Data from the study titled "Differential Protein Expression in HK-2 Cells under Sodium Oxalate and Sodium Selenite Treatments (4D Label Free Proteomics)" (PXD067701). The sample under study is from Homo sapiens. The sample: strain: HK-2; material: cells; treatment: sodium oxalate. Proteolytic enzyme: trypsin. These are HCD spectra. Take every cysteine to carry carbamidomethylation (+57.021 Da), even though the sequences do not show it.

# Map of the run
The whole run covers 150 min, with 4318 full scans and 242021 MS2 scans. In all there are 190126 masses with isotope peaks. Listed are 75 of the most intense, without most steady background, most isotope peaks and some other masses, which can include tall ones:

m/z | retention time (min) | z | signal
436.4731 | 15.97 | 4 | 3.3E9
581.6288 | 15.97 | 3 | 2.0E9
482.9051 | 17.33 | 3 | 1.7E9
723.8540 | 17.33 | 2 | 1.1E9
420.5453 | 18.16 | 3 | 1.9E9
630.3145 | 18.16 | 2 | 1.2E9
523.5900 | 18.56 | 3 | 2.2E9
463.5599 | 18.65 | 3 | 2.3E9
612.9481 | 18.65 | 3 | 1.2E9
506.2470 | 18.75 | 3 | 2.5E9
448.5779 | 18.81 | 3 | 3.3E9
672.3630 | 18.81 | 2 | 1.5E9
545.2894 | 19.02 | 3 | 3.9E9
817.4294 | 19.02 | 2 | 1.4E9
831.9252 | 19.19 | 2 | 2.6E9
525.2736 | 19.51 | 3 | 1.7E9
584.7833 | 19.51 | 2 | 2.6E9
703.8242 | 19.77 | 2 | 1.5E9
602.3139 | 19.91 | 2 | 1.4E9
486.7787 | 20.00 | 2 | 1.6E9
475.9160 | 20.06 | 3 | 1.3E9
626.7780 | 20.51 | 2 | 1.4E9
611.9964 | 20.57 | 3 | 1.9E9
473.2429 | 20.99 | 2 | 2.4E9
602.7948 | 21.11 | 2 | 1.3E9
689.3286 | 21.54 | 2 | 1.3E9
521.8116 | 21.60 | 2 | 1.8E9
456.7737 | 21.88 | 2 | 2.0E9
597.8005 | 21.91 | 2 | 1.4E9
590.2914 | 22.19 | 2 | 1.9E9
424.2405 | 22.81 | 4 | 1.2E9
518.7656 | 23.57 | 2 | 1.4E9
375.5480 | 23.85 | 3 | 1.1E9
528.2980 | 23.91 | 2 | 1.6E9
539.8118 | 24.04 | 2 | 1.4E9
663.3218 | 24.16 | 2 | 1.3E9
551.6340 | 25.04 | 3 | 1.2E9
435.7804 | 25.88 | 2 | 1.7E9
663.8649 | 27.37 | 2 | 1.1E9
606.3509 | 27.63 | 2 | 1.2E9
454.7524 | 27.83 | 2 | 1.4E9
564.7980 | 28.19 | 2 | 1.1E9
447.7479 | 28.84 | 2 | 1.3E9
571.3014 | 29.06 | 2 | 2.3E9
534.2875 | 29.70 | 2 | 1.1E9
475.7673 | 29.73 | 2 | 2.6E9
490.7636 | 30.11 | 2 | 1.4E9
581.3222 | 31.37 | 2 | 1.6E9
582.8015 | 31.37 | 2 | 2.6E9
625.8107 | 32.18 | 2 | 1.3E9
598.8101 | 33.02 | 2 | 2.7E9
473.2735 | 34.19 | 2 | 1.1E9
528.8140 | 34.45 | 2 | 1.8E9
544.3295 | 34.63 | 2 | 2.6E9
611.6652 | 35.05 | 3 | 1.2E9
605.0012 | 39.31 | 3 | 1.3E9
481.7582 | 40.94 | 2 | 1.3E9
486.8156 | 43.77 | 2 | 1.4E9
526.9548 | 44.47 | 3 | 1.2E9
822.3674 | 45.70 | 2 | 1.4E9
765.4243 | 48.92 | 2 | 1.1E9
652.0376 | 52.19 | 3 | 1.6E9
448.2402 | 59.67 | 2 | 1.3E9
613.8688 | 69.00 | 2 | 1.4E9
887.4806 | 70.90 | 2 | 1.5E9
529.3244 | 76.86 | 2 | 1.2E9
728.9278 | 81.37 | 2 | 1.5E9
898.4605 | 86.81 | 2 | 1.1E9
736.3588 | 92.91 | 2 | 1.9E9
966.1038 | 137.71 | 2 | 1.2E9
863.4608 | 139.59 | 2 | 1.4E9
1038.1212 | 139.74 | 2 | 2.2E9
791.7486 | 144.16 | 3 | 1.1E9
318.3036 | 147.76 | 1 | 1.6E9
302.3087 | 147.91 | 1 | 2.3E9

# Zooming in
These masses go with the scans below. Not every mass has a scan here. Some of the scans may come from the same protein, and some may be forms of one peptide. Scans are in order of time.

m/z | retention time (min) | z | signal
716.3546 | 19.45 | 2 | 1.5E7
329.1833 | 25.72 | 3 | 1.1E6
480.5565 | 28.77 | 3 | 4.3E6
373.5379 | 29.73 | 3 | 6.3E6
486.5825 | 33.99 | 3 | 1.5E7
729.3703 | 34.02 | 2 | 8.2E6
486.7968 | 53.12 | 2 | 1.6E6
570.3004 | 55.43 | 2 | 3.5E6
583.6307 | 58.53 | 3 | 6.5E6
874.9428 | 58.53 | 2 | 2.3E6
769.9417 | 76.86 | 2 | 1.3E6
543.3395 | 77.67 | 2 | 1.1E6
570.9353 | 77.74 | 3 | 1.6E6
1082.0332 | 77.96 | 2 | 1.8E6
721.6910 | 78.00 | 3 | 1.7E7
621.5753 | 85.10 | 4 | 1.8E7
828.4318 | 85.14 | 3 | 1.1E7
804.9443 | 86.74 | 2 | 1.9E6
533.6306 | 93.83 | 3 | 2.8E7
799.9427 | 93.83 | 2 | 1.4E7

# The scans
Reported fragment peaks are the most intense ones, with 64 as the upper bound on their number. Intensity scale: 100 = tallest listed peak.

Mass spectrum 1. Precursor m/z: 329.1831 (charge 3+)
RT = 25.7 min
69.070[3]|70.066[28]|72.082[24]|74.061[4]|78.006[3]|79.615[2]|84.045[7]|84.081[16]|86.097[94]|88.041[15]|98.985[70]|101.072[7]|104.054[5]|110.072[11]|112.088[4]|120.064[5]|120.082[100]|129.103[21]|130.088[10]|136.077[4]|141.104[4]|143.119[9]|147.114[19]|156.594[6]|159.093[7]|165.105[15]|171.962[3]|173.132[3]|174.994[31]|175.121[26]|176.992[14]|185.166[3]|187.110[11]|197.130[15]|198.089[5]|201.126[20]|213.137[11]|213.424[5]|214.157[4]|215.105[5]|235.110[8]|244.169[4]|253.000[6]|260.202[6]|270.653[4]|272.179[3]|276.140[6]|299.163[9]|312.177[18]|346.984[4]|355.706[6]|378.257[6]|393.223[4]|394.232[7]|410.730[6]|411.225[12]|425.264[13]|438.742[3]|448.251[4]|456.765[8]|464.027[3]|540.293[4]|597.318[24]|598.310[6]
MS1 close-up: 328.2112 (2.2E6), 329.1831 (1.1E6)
Peak assignments:
175.121,y1
312.177,y2
156.594,y2^2
425.264,y3
213.137,y3^2
540.293,y4
270.653,y4^2
597.318,y5
299.163,y5^2
355.706,y6^2
276.140,b2
410.730,y7-18^2
411.225,y7-17^2
84.045,immonium Q-17
86.097,immonium L/I
88.041,immonium D
101.072,immonium Q
110.072,immonium H
112.088,immonium R-17
120.082,immonium F
Top candidate: FQLGDLHR
Match confidence: 0.99
From: Prolyl 4-hydroxylase subunit alpha-2 (P4HA2, O15460)

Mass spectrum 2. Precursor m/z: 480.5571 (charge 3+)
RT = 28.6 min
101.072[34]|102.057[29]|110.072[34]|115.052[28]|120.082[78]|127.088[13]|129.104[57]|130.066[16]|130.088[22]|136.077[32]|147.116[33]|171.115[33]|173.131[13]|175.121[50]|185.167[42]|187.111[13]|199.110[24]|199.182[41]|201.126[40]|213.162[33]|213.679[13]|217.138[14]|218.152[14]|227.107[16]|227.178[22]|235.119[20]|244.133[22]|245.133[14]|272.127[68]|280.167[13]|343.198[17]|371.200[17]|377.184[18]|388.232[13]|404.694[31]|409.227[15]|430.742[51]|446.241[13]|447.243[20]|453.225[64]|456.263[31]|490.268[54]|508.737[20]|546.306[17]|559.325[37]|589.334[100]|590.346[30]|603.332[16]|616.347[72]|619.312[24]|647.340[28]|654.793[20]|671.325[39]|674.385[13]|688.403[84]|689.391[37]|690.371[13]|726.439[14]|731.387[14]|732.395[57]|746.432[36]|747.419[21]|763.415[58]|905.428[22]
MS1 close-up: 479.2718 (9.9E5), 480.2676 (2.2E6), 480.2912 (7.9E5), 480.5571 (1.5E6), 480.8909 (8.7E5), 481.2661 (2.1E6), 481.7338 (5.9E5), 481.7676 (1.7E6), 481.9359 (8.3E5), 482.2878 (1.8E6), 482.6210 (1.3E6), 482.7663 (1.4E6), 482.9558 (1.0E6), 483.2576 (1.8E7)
Peak assignments:
175.121,y1
409.227,y3
671.325,y5
404.694,y6^2
905.428,y7
453.225,y7^2
115.052,b2
245.133,y2-17
508.737,y8-18^2
654.793,y10-17^2
101.072,immonium Q
102.057,immonium E
110.072,immonium H
120.082,immonium F
136.077,immonium Y
Top candidate: GGQYEPHFDFSR
Match confidence: 0.99
From: Prolyl 4-hydroxylase subunit alpha-2 (P4HA2, O15460)

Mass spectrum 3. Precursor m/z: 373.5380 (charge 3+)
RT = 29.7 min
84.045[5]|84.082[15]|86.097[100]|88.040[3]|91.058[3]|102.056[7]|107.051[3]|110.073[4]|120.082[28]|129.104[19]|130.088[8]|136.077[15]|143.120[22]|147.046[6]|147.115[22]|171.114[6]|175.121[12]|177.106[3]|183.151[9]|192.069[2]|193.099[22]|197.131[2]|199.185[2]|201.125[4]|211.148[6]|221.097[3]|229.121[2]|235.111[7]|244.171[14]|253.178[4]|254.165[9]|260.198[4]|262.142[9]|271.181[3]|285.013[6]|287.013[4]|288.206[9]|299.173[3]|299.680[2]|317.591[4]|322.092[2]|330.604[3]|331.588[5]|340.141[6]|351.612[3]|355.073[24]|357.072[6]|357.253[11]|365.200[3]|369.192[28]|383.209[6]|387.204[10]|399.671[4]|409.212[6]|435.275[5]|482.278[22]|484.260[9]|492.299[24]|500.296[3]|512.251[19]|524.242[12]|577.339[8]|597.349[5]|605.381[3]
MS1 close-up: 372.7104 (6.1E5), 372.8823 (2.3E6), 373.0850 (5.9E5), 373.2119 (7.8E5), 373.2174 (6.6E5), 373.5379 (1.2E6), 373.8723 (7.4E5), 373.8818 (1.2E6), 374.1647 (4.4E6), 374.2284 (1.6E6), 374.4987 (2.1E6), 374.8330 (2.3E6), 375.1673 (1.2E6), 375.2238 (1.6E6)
Peak assignments:
147.115,y1
262.142,y2
409.212,y3
524.242,y4
254.165,b2
369.192,b3
482.278,b4
129.104,y1-18
130.088,y1-17
84.082,immonium K-17
86.097,immonium L/I
88.040,immonium D
120.082,immonium F
Top candidate: RPDLIDFDK
Match confidence: 0.99
From: Spectrin beta chain, non-erythrocytic 1 (SPTBN1, Q01082) (or a close relative)

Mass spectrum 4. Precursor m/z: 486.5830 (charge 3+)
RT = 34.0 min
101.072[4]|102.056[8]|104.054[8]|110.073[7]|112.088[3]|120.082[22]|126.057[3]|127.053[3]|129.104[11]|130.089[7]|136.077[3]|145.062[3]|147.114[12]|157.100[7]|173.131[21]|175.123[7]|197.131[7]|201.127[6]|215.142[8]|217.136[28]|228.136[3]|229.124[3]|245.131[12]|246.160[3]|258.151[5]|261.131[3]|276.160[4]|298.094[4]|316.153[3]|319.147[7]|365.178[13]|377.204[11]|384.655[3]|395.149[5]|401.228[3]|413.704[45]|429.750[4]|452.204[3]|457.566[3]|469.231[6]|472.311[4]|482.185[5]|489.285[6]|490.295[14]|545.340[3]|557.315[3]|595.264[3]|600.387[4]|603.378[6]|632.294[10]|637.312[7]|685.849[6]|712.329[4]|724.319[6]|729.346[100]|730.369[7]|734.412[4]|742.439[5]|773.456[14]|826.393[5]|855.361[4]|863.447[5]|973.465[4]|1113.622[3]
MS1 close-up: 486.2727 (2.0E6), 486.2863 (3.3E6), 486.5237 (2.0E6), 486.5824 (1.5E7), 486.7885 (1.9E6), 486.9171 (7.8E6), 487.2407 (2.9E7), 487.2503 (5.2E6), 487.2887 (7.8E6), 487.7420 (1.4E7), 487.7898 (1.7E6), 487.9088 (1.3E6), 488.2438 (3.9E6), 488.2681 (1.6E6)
Peak assignments:
147.114,y1
276.160,y2
377.204,y3
490.295,y4
603.378,y5
734.412,y6
863.447,y7
1113.622,y9
557.315,y9^2
637.312,y10^2
685.849,y11^2
457.566,y11^3
482.185,b4
595.264,b5
724.319,b6
855.361,b7
129.104,y1-18
130.089,y1-17
258.151,y2-18
157.100,a2
395.149,internal PCH
102.056,immonium E
104.054,immonium M
110.073,immonium H
Top candidate: SPCHIEMILTEK
Match confidence: 0.99
From: Large ribosomal subunit protein uL22 (RPL17, P18621)

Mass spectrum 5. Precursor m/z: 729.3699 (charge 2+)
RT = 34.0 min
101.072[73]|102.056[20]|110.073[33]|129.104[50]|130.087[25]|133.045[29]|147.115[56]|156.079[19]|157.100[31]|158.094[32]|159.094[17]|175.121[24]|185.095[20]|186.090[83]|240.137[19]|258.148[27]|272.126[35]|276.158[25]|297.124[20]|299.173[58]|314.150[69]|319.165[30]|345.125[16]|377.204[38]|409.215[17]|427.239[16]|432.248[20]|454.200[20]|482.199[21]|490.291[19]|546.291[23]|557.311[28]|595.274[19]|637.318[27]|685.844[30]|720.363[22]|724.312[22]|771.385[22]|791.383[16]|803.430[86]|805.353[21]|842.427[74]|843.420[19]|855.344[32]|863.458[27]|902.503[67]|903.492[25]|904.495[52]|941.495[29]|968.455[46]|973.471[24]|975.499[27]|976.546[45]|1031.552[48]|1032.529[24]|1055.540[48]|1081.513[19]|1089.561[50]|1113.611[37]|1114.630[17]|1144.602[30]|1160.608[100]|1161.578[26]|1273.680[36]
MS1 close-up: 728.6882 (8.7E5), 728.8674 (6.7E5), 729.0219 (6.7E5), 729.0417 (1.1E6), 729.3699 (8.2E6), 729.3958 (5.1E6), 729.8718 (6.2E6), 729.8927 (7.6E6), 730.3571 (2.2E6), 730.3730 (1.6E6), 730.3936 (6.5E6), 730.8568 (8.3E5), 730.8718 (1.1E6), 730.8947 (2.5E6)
The same neutral mass as scan 4, in a different charge state and at about the same time. Recurring here: scan 4's y2, y3, y4, y7, y9, y9^2, y10^2 and y11^2.
Peak assignments:
147.115,y1
276.158,y2
377.204,y3
490.291,y4
863.458,y7
976.546,y8
1113.611,y9
557.311,y9^2
637.318,y10^2
685.844,y11^2
185.095,b2
345.125,b3
595.274,b5
724.312,b6
855.344,b7
968.455,b8
1081.513,b9
129.104,y1-18
130.087,y1-17
258.148,y2-18
157.100,a2
720.363,prec-18^2
102.056,immonium E
110.073,immonium H
133.045,immonium C(cam)
Top candidate: SPCHIEMILTEK
Match confidence: 0.99
From: Large ribosomal subunit protein uL22 (RPL17, P18621)

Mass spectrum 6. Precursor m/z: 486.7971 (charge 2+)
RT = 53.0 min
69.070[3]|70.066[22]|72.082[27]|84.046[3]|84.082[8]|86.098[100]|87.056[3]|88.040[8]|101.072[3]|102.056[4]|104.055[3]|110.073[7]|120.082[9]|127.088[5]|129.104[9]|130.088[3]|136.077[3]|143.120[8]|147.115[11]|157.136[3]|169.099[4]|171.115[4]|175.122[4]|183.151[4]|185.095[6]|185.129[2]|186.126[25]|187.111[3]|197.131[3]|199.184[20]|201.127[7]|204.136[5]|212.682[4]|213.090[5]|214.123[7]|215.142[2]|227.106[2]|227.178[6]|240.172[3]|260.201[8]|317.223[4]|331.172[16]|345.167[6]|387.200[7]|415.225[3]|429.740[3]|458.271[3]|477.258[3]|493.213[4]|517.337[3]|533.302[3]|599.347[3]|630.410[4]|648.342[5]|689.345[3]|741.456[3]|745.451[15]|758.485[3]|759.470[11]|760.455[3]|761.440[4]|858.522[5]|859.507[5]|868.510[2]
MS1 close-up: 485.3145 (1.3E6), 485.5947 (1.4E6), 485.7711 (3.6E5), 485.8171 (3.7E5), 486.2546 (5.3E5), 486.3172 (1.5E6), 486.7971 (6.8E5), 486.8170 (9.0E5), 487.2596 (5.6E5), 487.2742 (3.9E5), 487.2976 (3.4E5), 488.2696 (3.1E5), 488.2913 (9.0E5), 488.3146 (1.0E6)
Peak assignments:
147.115,y1
204.136,y2
317.223,y3
517.337,y5
630.410,y6
759.470,y7
858.522,y8
214.123,b2
129.104,y1-18
130.088,y1-17
187.111,y2-17
741.456,y7-18
87.056,a1
186.126,a2
143.120,internal LG-28
171.115,internal LG
199.184,internal LL-28
201.127,internal LS
227.178,internal LL
72.082,immonium V
84.046,immonium E-18
84.082,immonium K-17
86.098,immonium L/I
102.056,immonium E
Top candidate: NVELSLLGK
Match confidence: 0.90
From: Large ribosomal subunit protein uL6 (RPL9, P32969)

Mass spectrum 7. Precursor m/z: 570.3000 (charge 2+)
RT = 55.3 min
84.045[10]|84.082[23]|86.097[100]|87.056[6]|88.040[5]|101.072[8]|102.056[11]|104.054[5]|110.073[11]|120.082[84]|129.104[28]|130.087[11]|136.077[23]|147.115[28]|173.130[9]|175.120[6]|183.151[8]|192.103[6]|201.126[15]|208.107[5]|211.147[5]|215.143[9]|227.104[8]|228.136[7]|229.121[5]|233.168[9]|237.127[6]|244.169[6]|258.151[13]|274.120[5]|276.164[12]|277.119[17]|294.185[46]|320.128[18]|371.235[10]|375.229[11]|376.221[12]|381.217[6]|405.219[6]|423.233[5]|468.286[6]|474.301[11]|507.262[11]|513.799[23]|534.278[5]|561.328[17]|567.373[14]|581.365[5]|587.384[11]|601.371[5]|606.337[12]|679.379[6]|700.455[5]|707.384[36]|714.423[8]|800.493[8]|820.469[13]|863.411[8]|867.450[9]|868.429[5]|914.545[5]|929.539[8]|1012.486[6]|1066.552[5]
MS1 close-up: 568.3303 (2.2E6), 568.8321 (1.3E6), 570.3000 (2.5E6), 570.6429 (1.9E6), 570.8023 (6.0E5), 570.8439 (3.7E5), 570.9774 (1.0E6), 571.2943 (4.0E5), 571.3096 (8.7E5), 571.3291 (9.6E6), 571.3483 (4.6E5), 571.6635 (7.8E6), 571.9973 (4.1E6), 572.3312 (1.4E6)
Peak assignments:
147.115,y1
376.221,y3
507.262,y4
606.337,y5
707.384,y6
820.469,y7
320.128,b3
129.104,y1-18
130.087,y1-17
258.151,y2-17
84.045,immonium Q-17
84.082,immonium K-17
86.097,immonium L/I
88.040,immonium D
101.072,immonium Q
104.054,immonium M
120.082,immonium F
Top candidate: GDFLTVMTQK
Match confidence: 0.99
From: Centrin-2 (CETN2, P41208)

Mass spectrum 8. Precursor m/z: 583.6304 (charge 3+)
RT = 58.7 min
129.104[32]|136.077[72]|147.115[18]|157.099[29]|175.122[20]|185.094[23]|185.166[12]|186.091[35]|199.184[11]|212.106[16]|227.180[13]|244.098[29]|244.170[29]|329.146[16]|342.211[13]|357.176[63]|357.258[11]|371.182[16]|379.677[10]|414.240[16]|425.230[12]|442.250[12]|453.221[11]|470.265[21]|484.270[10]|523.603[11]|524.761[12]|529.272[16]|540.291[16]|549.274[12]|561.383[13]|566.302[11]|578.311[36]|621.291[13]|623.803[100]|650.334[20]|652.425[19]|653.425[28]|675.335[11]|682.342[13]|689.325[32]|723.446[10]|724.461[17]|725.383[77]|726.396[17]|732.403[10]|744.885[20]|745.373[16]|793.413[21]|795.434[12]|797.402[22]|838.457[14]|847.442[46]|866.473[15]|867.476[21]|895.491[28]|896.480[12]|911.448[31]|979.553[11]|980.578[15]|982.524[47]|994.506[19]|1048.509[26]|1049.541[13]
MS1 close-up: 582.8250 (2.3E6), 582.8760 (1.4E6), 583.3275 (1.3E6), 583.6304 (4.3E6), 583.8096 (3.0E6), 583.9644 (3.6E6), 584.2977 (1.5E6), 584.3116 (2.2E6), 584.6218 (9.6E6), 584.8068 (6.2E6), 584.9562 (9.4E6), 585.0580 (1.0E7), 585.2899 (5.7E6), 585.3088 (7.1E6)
Peak assignments:
175.122,y1
650.334,y5
797.402,y6
911.448,y7
1048.509,y8
524.761,y8^2
744.885,y12^2
793.413,y13^2
529.272,y13^3
136.077,immonium Y
Top candidate: YPNVNIHNFTTSWR
Match confidence: 0.98
From: Spectrin beta chain, non-erythrocytic 1 (SPTBN1, Q01082)

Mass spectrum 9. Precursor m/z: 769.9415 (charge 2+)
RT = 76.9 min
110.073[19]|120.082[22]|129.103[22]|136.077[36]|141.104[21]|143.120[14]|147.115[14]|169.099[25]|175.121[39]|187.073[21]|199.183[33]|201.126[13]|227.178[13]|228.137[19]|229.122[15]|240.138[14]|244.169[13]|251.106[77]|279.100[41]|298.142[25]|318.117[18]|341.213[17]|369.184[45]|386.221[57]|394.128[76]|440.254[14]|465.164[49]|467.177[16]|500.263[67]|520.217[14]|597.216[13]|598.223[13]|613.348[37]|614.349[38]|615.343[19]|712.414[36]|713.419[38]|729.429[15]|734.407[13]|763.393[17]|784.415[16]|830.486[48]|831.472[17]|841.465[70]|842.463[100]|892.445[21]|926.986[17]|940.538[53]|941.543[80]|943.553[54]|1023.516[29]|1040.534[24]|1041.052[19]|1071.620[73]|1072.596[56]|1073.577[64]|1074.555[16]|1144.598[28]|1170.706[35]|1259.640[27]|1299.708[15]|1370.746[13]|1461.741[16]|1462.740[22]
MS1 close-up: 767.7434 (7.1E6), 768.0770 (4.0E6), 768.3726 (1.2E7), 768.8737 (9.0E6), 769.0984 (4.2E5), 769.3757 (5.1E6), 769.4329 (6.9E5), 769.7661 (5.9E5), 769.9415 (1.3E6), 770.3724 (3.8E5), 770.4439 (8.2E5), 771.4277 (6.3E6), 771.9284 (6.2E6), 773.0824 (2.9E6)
Peak assignments:
175.121,y1
729.429,y6
830.486,y7
943.553,y8
1071.620,y9
1170.706,y10
1299.708,y11
1370.746,y12
734.407,y13^2
169.099,b2
240.138,b3
369.184,b4
712.414,y6-17
141.104,a2
298.142,internal PAE
Top candidate: APAEVQITAEQLLR
Match confidence: 0.99
From: Crooked neck-like protein 1 (CRNKL1, Q9BZJ0)

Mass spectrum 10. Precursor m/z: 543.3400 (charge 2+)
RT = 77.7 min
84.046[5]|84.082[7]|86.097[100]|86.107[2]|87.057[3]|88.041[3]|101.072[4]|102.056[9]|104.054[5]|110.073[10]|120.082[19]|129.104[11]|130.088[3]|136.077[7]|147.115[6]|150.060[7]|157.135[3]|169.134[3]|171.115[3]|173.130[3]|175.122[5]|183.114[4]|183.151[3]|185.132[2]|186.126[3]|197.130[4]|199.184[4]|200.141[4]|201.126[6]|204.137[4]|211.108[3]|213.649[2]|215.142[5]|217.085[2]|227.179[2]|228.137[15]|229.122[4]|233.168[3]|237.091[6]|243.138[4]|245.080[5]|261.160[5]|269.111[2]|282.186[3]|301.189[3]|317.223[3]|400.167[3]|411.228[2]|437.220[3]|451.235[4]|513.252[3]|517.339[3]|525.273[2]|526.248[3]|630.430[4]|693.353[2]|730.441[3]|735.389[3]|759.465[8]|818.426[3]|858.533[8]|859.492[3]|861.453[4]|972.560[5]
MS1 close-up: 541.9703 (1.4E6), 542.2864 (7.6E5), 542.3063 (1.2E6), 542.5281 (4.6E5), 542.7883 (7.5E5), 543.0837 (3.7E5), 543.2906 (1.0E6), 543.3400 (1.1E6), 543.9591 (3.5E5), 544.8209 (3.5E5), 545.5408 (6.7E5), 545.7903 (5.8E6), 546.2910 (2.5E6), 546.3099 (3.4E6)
Relative to scan 6, this peptide measures about 113.09 Da heavier. Recurring here: scan 6's y1, y2, y3, y5, y7 and y8.
Peak assignments:
147.115,y1
204.137,y2
317.223,y3
517.339,y5
630.430,y6
759.465,y7
858.533,y8
972.560,y9
228.137,b2
129.104,y1-18
130.088,y1-17
186.126,y2-18
211.108,b2-17
200.141,a2
171.115,internal LG
173.130,internal LS-28
183.114,internal LS-18
199.184,internal LL-28
201.126,internal LS
215.142,internal EL-28
227.179,internal LL
229.122,internal VE
243.138,internal EL
84.046,immonium E-18
84.082,immonium K-17
86.097,immonium L/I
87.057,immonium N
102.056,immonium E
Top candidate: INVELSLLGK
Match confidence: 0.99
From: Large ribosomal subunit protein uL6 (RPL9, P32969)

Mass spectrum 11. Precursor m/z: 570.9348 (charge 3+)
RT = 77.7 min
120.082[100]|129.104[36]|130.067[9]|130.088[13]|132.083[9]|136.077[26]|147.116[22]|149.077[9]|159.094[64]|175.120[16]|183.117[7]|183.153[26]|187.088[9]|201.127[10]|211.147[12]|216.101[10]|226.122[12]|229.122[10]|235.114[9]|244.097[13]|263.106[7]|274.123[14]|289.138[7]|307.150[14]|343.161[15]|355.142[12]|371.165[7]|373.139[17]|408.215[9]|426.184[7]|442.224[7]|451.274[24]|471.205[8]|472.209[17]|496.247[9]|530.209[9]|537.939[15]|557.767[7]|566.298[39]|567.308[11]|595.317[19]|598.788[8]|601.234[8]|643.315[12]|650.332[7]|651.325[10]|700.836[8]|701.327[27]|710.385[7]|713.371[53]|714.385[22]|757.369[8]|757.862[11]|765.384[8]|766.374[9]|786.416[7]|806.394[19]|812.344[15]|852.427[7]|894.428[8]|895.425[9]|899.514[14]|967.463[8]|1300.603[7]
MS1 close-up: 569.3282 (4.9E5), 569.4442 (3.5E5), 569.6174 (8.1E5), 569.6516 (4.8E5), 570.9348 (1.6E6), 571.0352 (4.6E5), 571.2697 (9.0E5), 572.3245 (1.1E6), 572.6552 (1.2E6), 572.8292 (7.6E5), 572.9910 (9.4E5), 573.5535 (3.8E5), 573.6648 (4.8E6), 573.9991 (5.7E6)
Peak assignments:
175.120,y1
451.274,y3
566.298,y4
713.371,y5
812.344,b7
530.209,internal HNYD
120.082,immonium F
136.077,immonium Y
159.094,immonium W
Top candidate: NPHNYDAWFDYLR
Match confidence: 0.85
From: Crooked neck-like protein 1 (CRNKL1, Q9BZJ0)

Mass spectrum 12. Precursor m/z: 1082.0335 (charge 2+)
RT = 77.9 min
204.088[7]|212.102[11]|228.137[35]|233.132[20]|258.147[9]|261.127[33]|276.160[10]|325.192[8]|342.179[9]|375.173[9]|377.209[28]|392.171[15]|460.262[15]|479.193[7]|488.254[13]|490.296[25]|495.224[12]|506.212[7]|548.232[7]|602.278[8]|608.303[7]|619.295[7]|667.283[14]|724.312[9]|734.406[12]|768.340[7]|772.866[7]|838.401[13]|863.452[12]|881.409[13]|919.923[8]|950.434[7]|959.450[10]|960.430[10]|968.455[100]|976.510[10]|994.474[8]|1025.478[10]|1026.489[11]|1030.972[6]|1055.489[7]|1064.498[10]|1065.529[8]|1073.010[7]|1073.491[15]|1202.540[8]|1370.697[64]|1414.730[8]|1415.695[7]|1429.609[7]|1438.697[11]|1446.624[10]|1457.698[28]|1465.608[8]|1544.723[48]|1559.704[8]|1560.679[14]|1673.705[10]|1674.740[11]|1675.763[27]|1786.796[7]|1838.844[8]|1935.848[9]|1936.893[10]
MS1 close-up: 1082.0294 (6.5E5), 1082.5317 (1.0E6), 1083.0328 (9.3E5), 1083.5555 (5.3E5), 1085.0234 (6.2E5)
Relative to scan 4, the neutral mass is about 705.33 Da heavier. The peaks in common include scan 4's y2, y3, y4, y6 and y7. Shifted by that mass: that scan's b7 to 1560.679 (b13 here).
Peak assignments:
276.160,y2
377.209,y3
490.296,y4
734.406,y6
863.452,y7
1370.697,y11
1457.698,y12
1544.723,y13
772.866,y13^2
1675.763,y14
838.401,y14^2
1838.844,y15
919.923,y15^2
968.455,y16^2
1025.478,y17^2
228.137,b2
325.192,b3
488.254,b4
619.295,b5
1429.609,b12
1560.679,b13
258.147,y2-18
959.450,y16-18^2
1073.010,prec-18^2
1073.491,prec-17^2
212.102,internal NP
479.193,internal PYMS
506.212,internal NPYM
Top candidate: INPYMSSPCHIEMILTEK
Match confidence: 0.99
From: Large ribosomal subunit protein uL22 (RPL17, P18621)

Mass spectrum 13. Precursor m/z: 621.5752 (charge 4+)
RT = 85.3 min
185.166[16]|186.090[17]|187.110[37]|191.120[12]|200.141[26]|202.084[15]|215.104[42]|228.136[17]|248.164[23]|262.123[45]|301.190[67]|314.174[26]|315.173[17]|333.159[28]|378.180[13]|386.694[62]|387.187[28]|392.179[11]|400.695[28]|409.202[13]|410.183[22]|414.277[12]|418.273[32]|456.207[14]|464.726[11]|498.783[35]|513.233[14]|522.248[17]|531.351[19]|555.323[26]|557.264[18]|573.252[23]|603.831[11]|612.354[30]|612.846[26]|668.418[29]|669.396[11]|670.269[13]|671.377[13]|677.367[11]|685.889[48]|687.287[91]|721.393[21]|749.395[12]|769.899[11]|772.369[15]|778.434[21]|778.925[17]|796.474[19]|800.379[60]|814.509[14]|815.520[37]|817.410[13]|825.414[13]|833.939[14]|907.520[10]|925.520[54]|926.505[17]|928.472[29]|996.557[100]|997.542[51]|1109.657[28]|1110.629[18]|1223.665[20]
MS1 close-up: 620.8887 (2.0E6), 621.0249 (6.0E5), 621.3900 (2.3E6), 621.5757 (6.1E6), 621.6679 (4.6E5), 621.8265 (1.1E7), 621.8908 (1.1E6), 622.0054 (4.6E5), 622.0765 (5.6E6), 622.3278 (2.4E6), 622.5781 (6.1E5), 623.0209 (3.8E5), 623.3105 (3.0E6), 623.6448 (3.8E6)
Peak assignments:
248.164,y2
418.273,y4
531.351,y5
668.418,y6
796.474,y7
925.520,y8
996.557,y9
498.783,y9^2
1109.657,y10
555.323,y10^2
1223.665,y11
612.354,y11^2
685.889,y12^2
721.393,y13^2
778.434,y14^2
202.084,b2
410.183,b4
573.252,b5
687.287,b6
800.379,b7
400.695,b7^2
464.726,b8^2
557.264,b10^2
907.520,y8-18
603.831,y11-17^2
677.367,y12-17^2
769.899,y14-17^2
833.939,y15-17^2
670.269,b6-17
392.179,b7-17^2
456.207,b8-17^2
513.233,b9-17^2
186.090,internal NA
200.141,internal NL-28
228.136,internal NL
262.123,internal FN
314.174,internal LAE
333.159,internal NAF
Top candidate: SNAHYNLQNAFNLAEQHLGLTK
Match confidence: 0.99
From: Spectrin beta chain, non-erythrocytic 1 (SPTBN1, Q01082)

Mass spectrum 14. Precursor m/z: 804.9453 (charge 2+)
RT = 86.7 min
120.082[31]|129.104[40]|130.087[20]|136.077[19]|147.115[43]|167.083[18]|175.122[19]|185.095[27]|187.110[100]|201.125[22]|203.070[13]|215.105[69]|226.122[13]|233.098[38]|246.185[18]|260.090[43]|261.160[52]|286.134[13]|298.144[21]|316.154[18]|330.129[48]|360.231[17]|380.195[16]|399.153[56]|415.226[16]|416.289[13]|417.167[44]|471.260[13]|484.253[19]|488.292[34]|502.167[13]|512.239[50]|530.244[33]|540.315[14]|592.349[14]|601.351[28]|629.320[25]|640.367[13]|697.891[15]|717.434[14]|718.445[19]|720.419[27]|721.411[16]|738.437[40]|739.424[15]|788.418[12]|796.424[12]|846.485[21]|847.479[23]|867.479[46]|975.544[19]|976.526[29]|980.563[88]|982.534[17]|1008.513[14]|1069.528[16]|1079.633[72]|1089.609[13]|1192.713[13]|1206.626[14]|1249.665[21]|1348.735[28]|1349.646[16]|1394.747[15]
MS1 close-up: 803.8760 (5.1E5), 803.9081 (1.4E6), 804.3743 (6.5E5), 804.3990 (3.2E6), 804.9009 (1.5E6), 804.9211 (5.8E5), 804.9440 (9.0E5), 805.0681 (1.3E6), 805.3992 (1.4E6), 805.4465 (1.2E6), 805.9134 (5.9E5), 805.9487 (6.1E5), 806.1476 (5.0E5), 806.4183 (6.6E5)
Peak assignments:
147.115,y1
261.160,y2
360.231,y3
488.292,y4
738.437,y6
867.479,y7
980.563,y8
1079.633,y9
540.315,y9^2
1192.713,y10
640.367,y11^2
1394.747,y12
697.891,y12^2
215.105,b2
330.129,b3
417.167,b4
530.244,b5
629.320,b6
1008.513,b9
1249.665,b11
1348.735,b12
129.104,y1-18
130.087,y1-17
471.260,y4-17
721.411,y6-17
399.153,b4-18
512.239,b5-18
187.110,a2
796.424,prec-17^2
201.125,internal SL
203.070,internal DS
298.144,internal DSL-18
316.154,internal DSL
380.195,internal IEH
415.226,internal VDSL
Top candidate: DVDSLVIEHIQVNK
Match confidence: 0.99
From: Large ribosomal subunit protein uL22 (RPL17, P18621)

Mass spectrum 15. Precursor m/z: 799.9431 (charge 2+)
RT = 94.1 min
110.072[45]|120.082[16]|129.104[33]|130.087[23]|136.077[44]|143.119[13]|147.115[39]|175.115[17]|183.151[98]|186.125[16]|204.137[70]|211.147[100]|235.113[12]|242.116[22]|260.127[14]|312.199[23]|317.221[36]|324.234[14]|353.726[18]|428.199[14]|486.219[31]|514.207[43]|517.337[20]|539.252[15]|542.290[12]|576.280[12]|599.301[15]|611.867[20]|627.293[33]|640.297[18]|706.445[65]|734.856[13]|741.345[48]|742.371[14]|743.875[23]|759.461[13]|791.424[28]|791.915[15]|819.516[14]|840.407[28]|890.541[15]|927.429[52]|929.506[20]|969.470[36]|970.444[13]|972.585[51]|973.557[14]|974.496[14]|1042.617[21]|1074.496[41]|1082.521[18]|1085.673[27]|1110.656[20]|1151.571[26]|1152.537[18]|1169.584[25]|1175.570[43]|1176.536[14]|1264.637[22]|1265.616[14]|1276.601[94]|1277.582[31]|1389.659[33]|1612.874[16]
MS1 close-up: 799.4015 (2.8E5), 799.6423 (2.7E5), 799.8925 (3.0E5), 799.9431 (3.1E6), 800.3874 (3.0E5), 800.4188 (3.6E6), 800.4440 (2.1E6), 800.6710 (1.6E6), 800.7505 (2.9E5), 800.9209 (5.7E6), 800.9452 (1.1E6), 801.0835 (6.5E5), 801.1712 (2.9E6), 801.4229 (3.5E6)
Against scan 10, the neutral mass is about 513.21 Da heavier. Recurring here: scan 10's y1, y2, y3, y5 and y7. Moved by the same mass: scan 10's b2 to 741.345 (b6 here).
Peak assignments:
147.115,y1
204.137,y2
317.221,y3
517.337,y5
759.461,y7
972.585,y9
1085.673,y10
611.867,y11^2
514.207,b4
627.293,b5
741.345,b6
840.407,b7
969.470,b8
1082.521,b9
1169.584,b10
129.104,y1-18
130.087,y1-17
186.125,y2-18
1151.571,b10-18
1152.537,b10-17
576.280,b10-18^2
1264.637,b11-18
1265.616,b11-17
235.113,a2
599.301,a5
791.424,prec-17^2
110.072,immonium H
120.082,immonium F
Top candidate: DFNHINVELSLLGK
Match confidence: 0.99
From: Large ribosomal subunit protein uL6 (RPL9, P32969)

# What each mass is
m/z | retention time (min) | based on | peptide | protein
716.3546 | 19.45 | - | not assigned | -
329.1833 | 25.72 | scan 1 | FQLGDLHR | P4HA2
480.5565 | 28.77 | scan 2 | GGQYEPHFDFSR | P4HA2
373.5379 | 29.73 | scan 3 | RPDLIDFDK | SPTBN1 (or a close relative)
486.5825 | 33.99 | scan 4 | SPCHIEMILTEK | RPL17
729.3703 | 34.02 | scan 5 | SPCHIEMILTEK | RPL17
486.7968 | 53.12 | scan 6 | NVELSLLGK | RPL9
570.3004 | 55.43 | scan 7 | GDFLTVMTQK | CETN2
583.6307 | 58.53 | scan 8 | YPNVNIHNFTTSWR | SPTBN1
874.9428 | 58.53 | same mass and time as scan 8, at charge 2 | YPNVNIHNFTTSWR | SPTBN1
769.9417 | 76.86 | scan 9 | APAEVQITAEQLLR | CRNKL1
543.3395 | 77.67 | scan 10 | INVELSLLGK | RPL9
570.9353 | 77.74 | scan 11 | NPHNYDAWFDYLR | CRNKL1
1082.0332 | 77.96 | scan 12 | INPYMSSPCHIEMILTEK | RPL17
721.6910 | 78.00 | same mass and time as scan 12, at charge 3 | INPYMSSPCHIEMILTEK | RPL17
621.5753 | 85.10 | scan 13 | SNAHYNLQNAFNLAEQHLGLTK | SPTBN1
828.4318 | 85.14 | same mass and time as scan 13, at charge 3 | SNAHYNLQNAFNLAEQHLGLTK | SPTBN1
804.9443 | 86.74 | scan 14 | DVDSLVIEHIQVNK | RPL17
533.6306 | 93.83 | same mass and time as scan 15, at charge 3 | DFNHINVELSLLGK | RPL9
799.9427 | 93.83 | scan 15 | DFNHINVELSLLGK | RPL9

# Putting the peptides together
- Scans 1 and 2: 2 peptides of Prolyl 4-hydroxylase subunit alpha-2 (P4HA2, O15460). These scans cover residues 218-225 and 424-435 of its 535 residues.
- Scans 3, 8 and 13: 3 peptides of Spectrin beta chain, non-erythrocytic 1 (SPTBN1, Q01082). These scans cover residues 190-203, 216-224 and 228-249 of its 2364 residues. 1 of the peptides could also come from a close relative.
- Scans 4, 5, 12 and 14: 3 peptides of Large ribosomal subunit protein uL22 (RPL17, P18621). These scans cover residues 108-121 and 136-153 of its 184 residues.
- Scans 6, 10 and 15: 3 peptides of Large ribosomal subunit protein uL6 (RPL9, P32969). These scans cover residues 37-50 of its 192 residues.
- Scans 9 and 11: 2 peptides of Crooked neck-like protein 1 (CRNKL1, Q9BZJ0). These scans cover residues 183-196 and 487-499 of its 848 residues.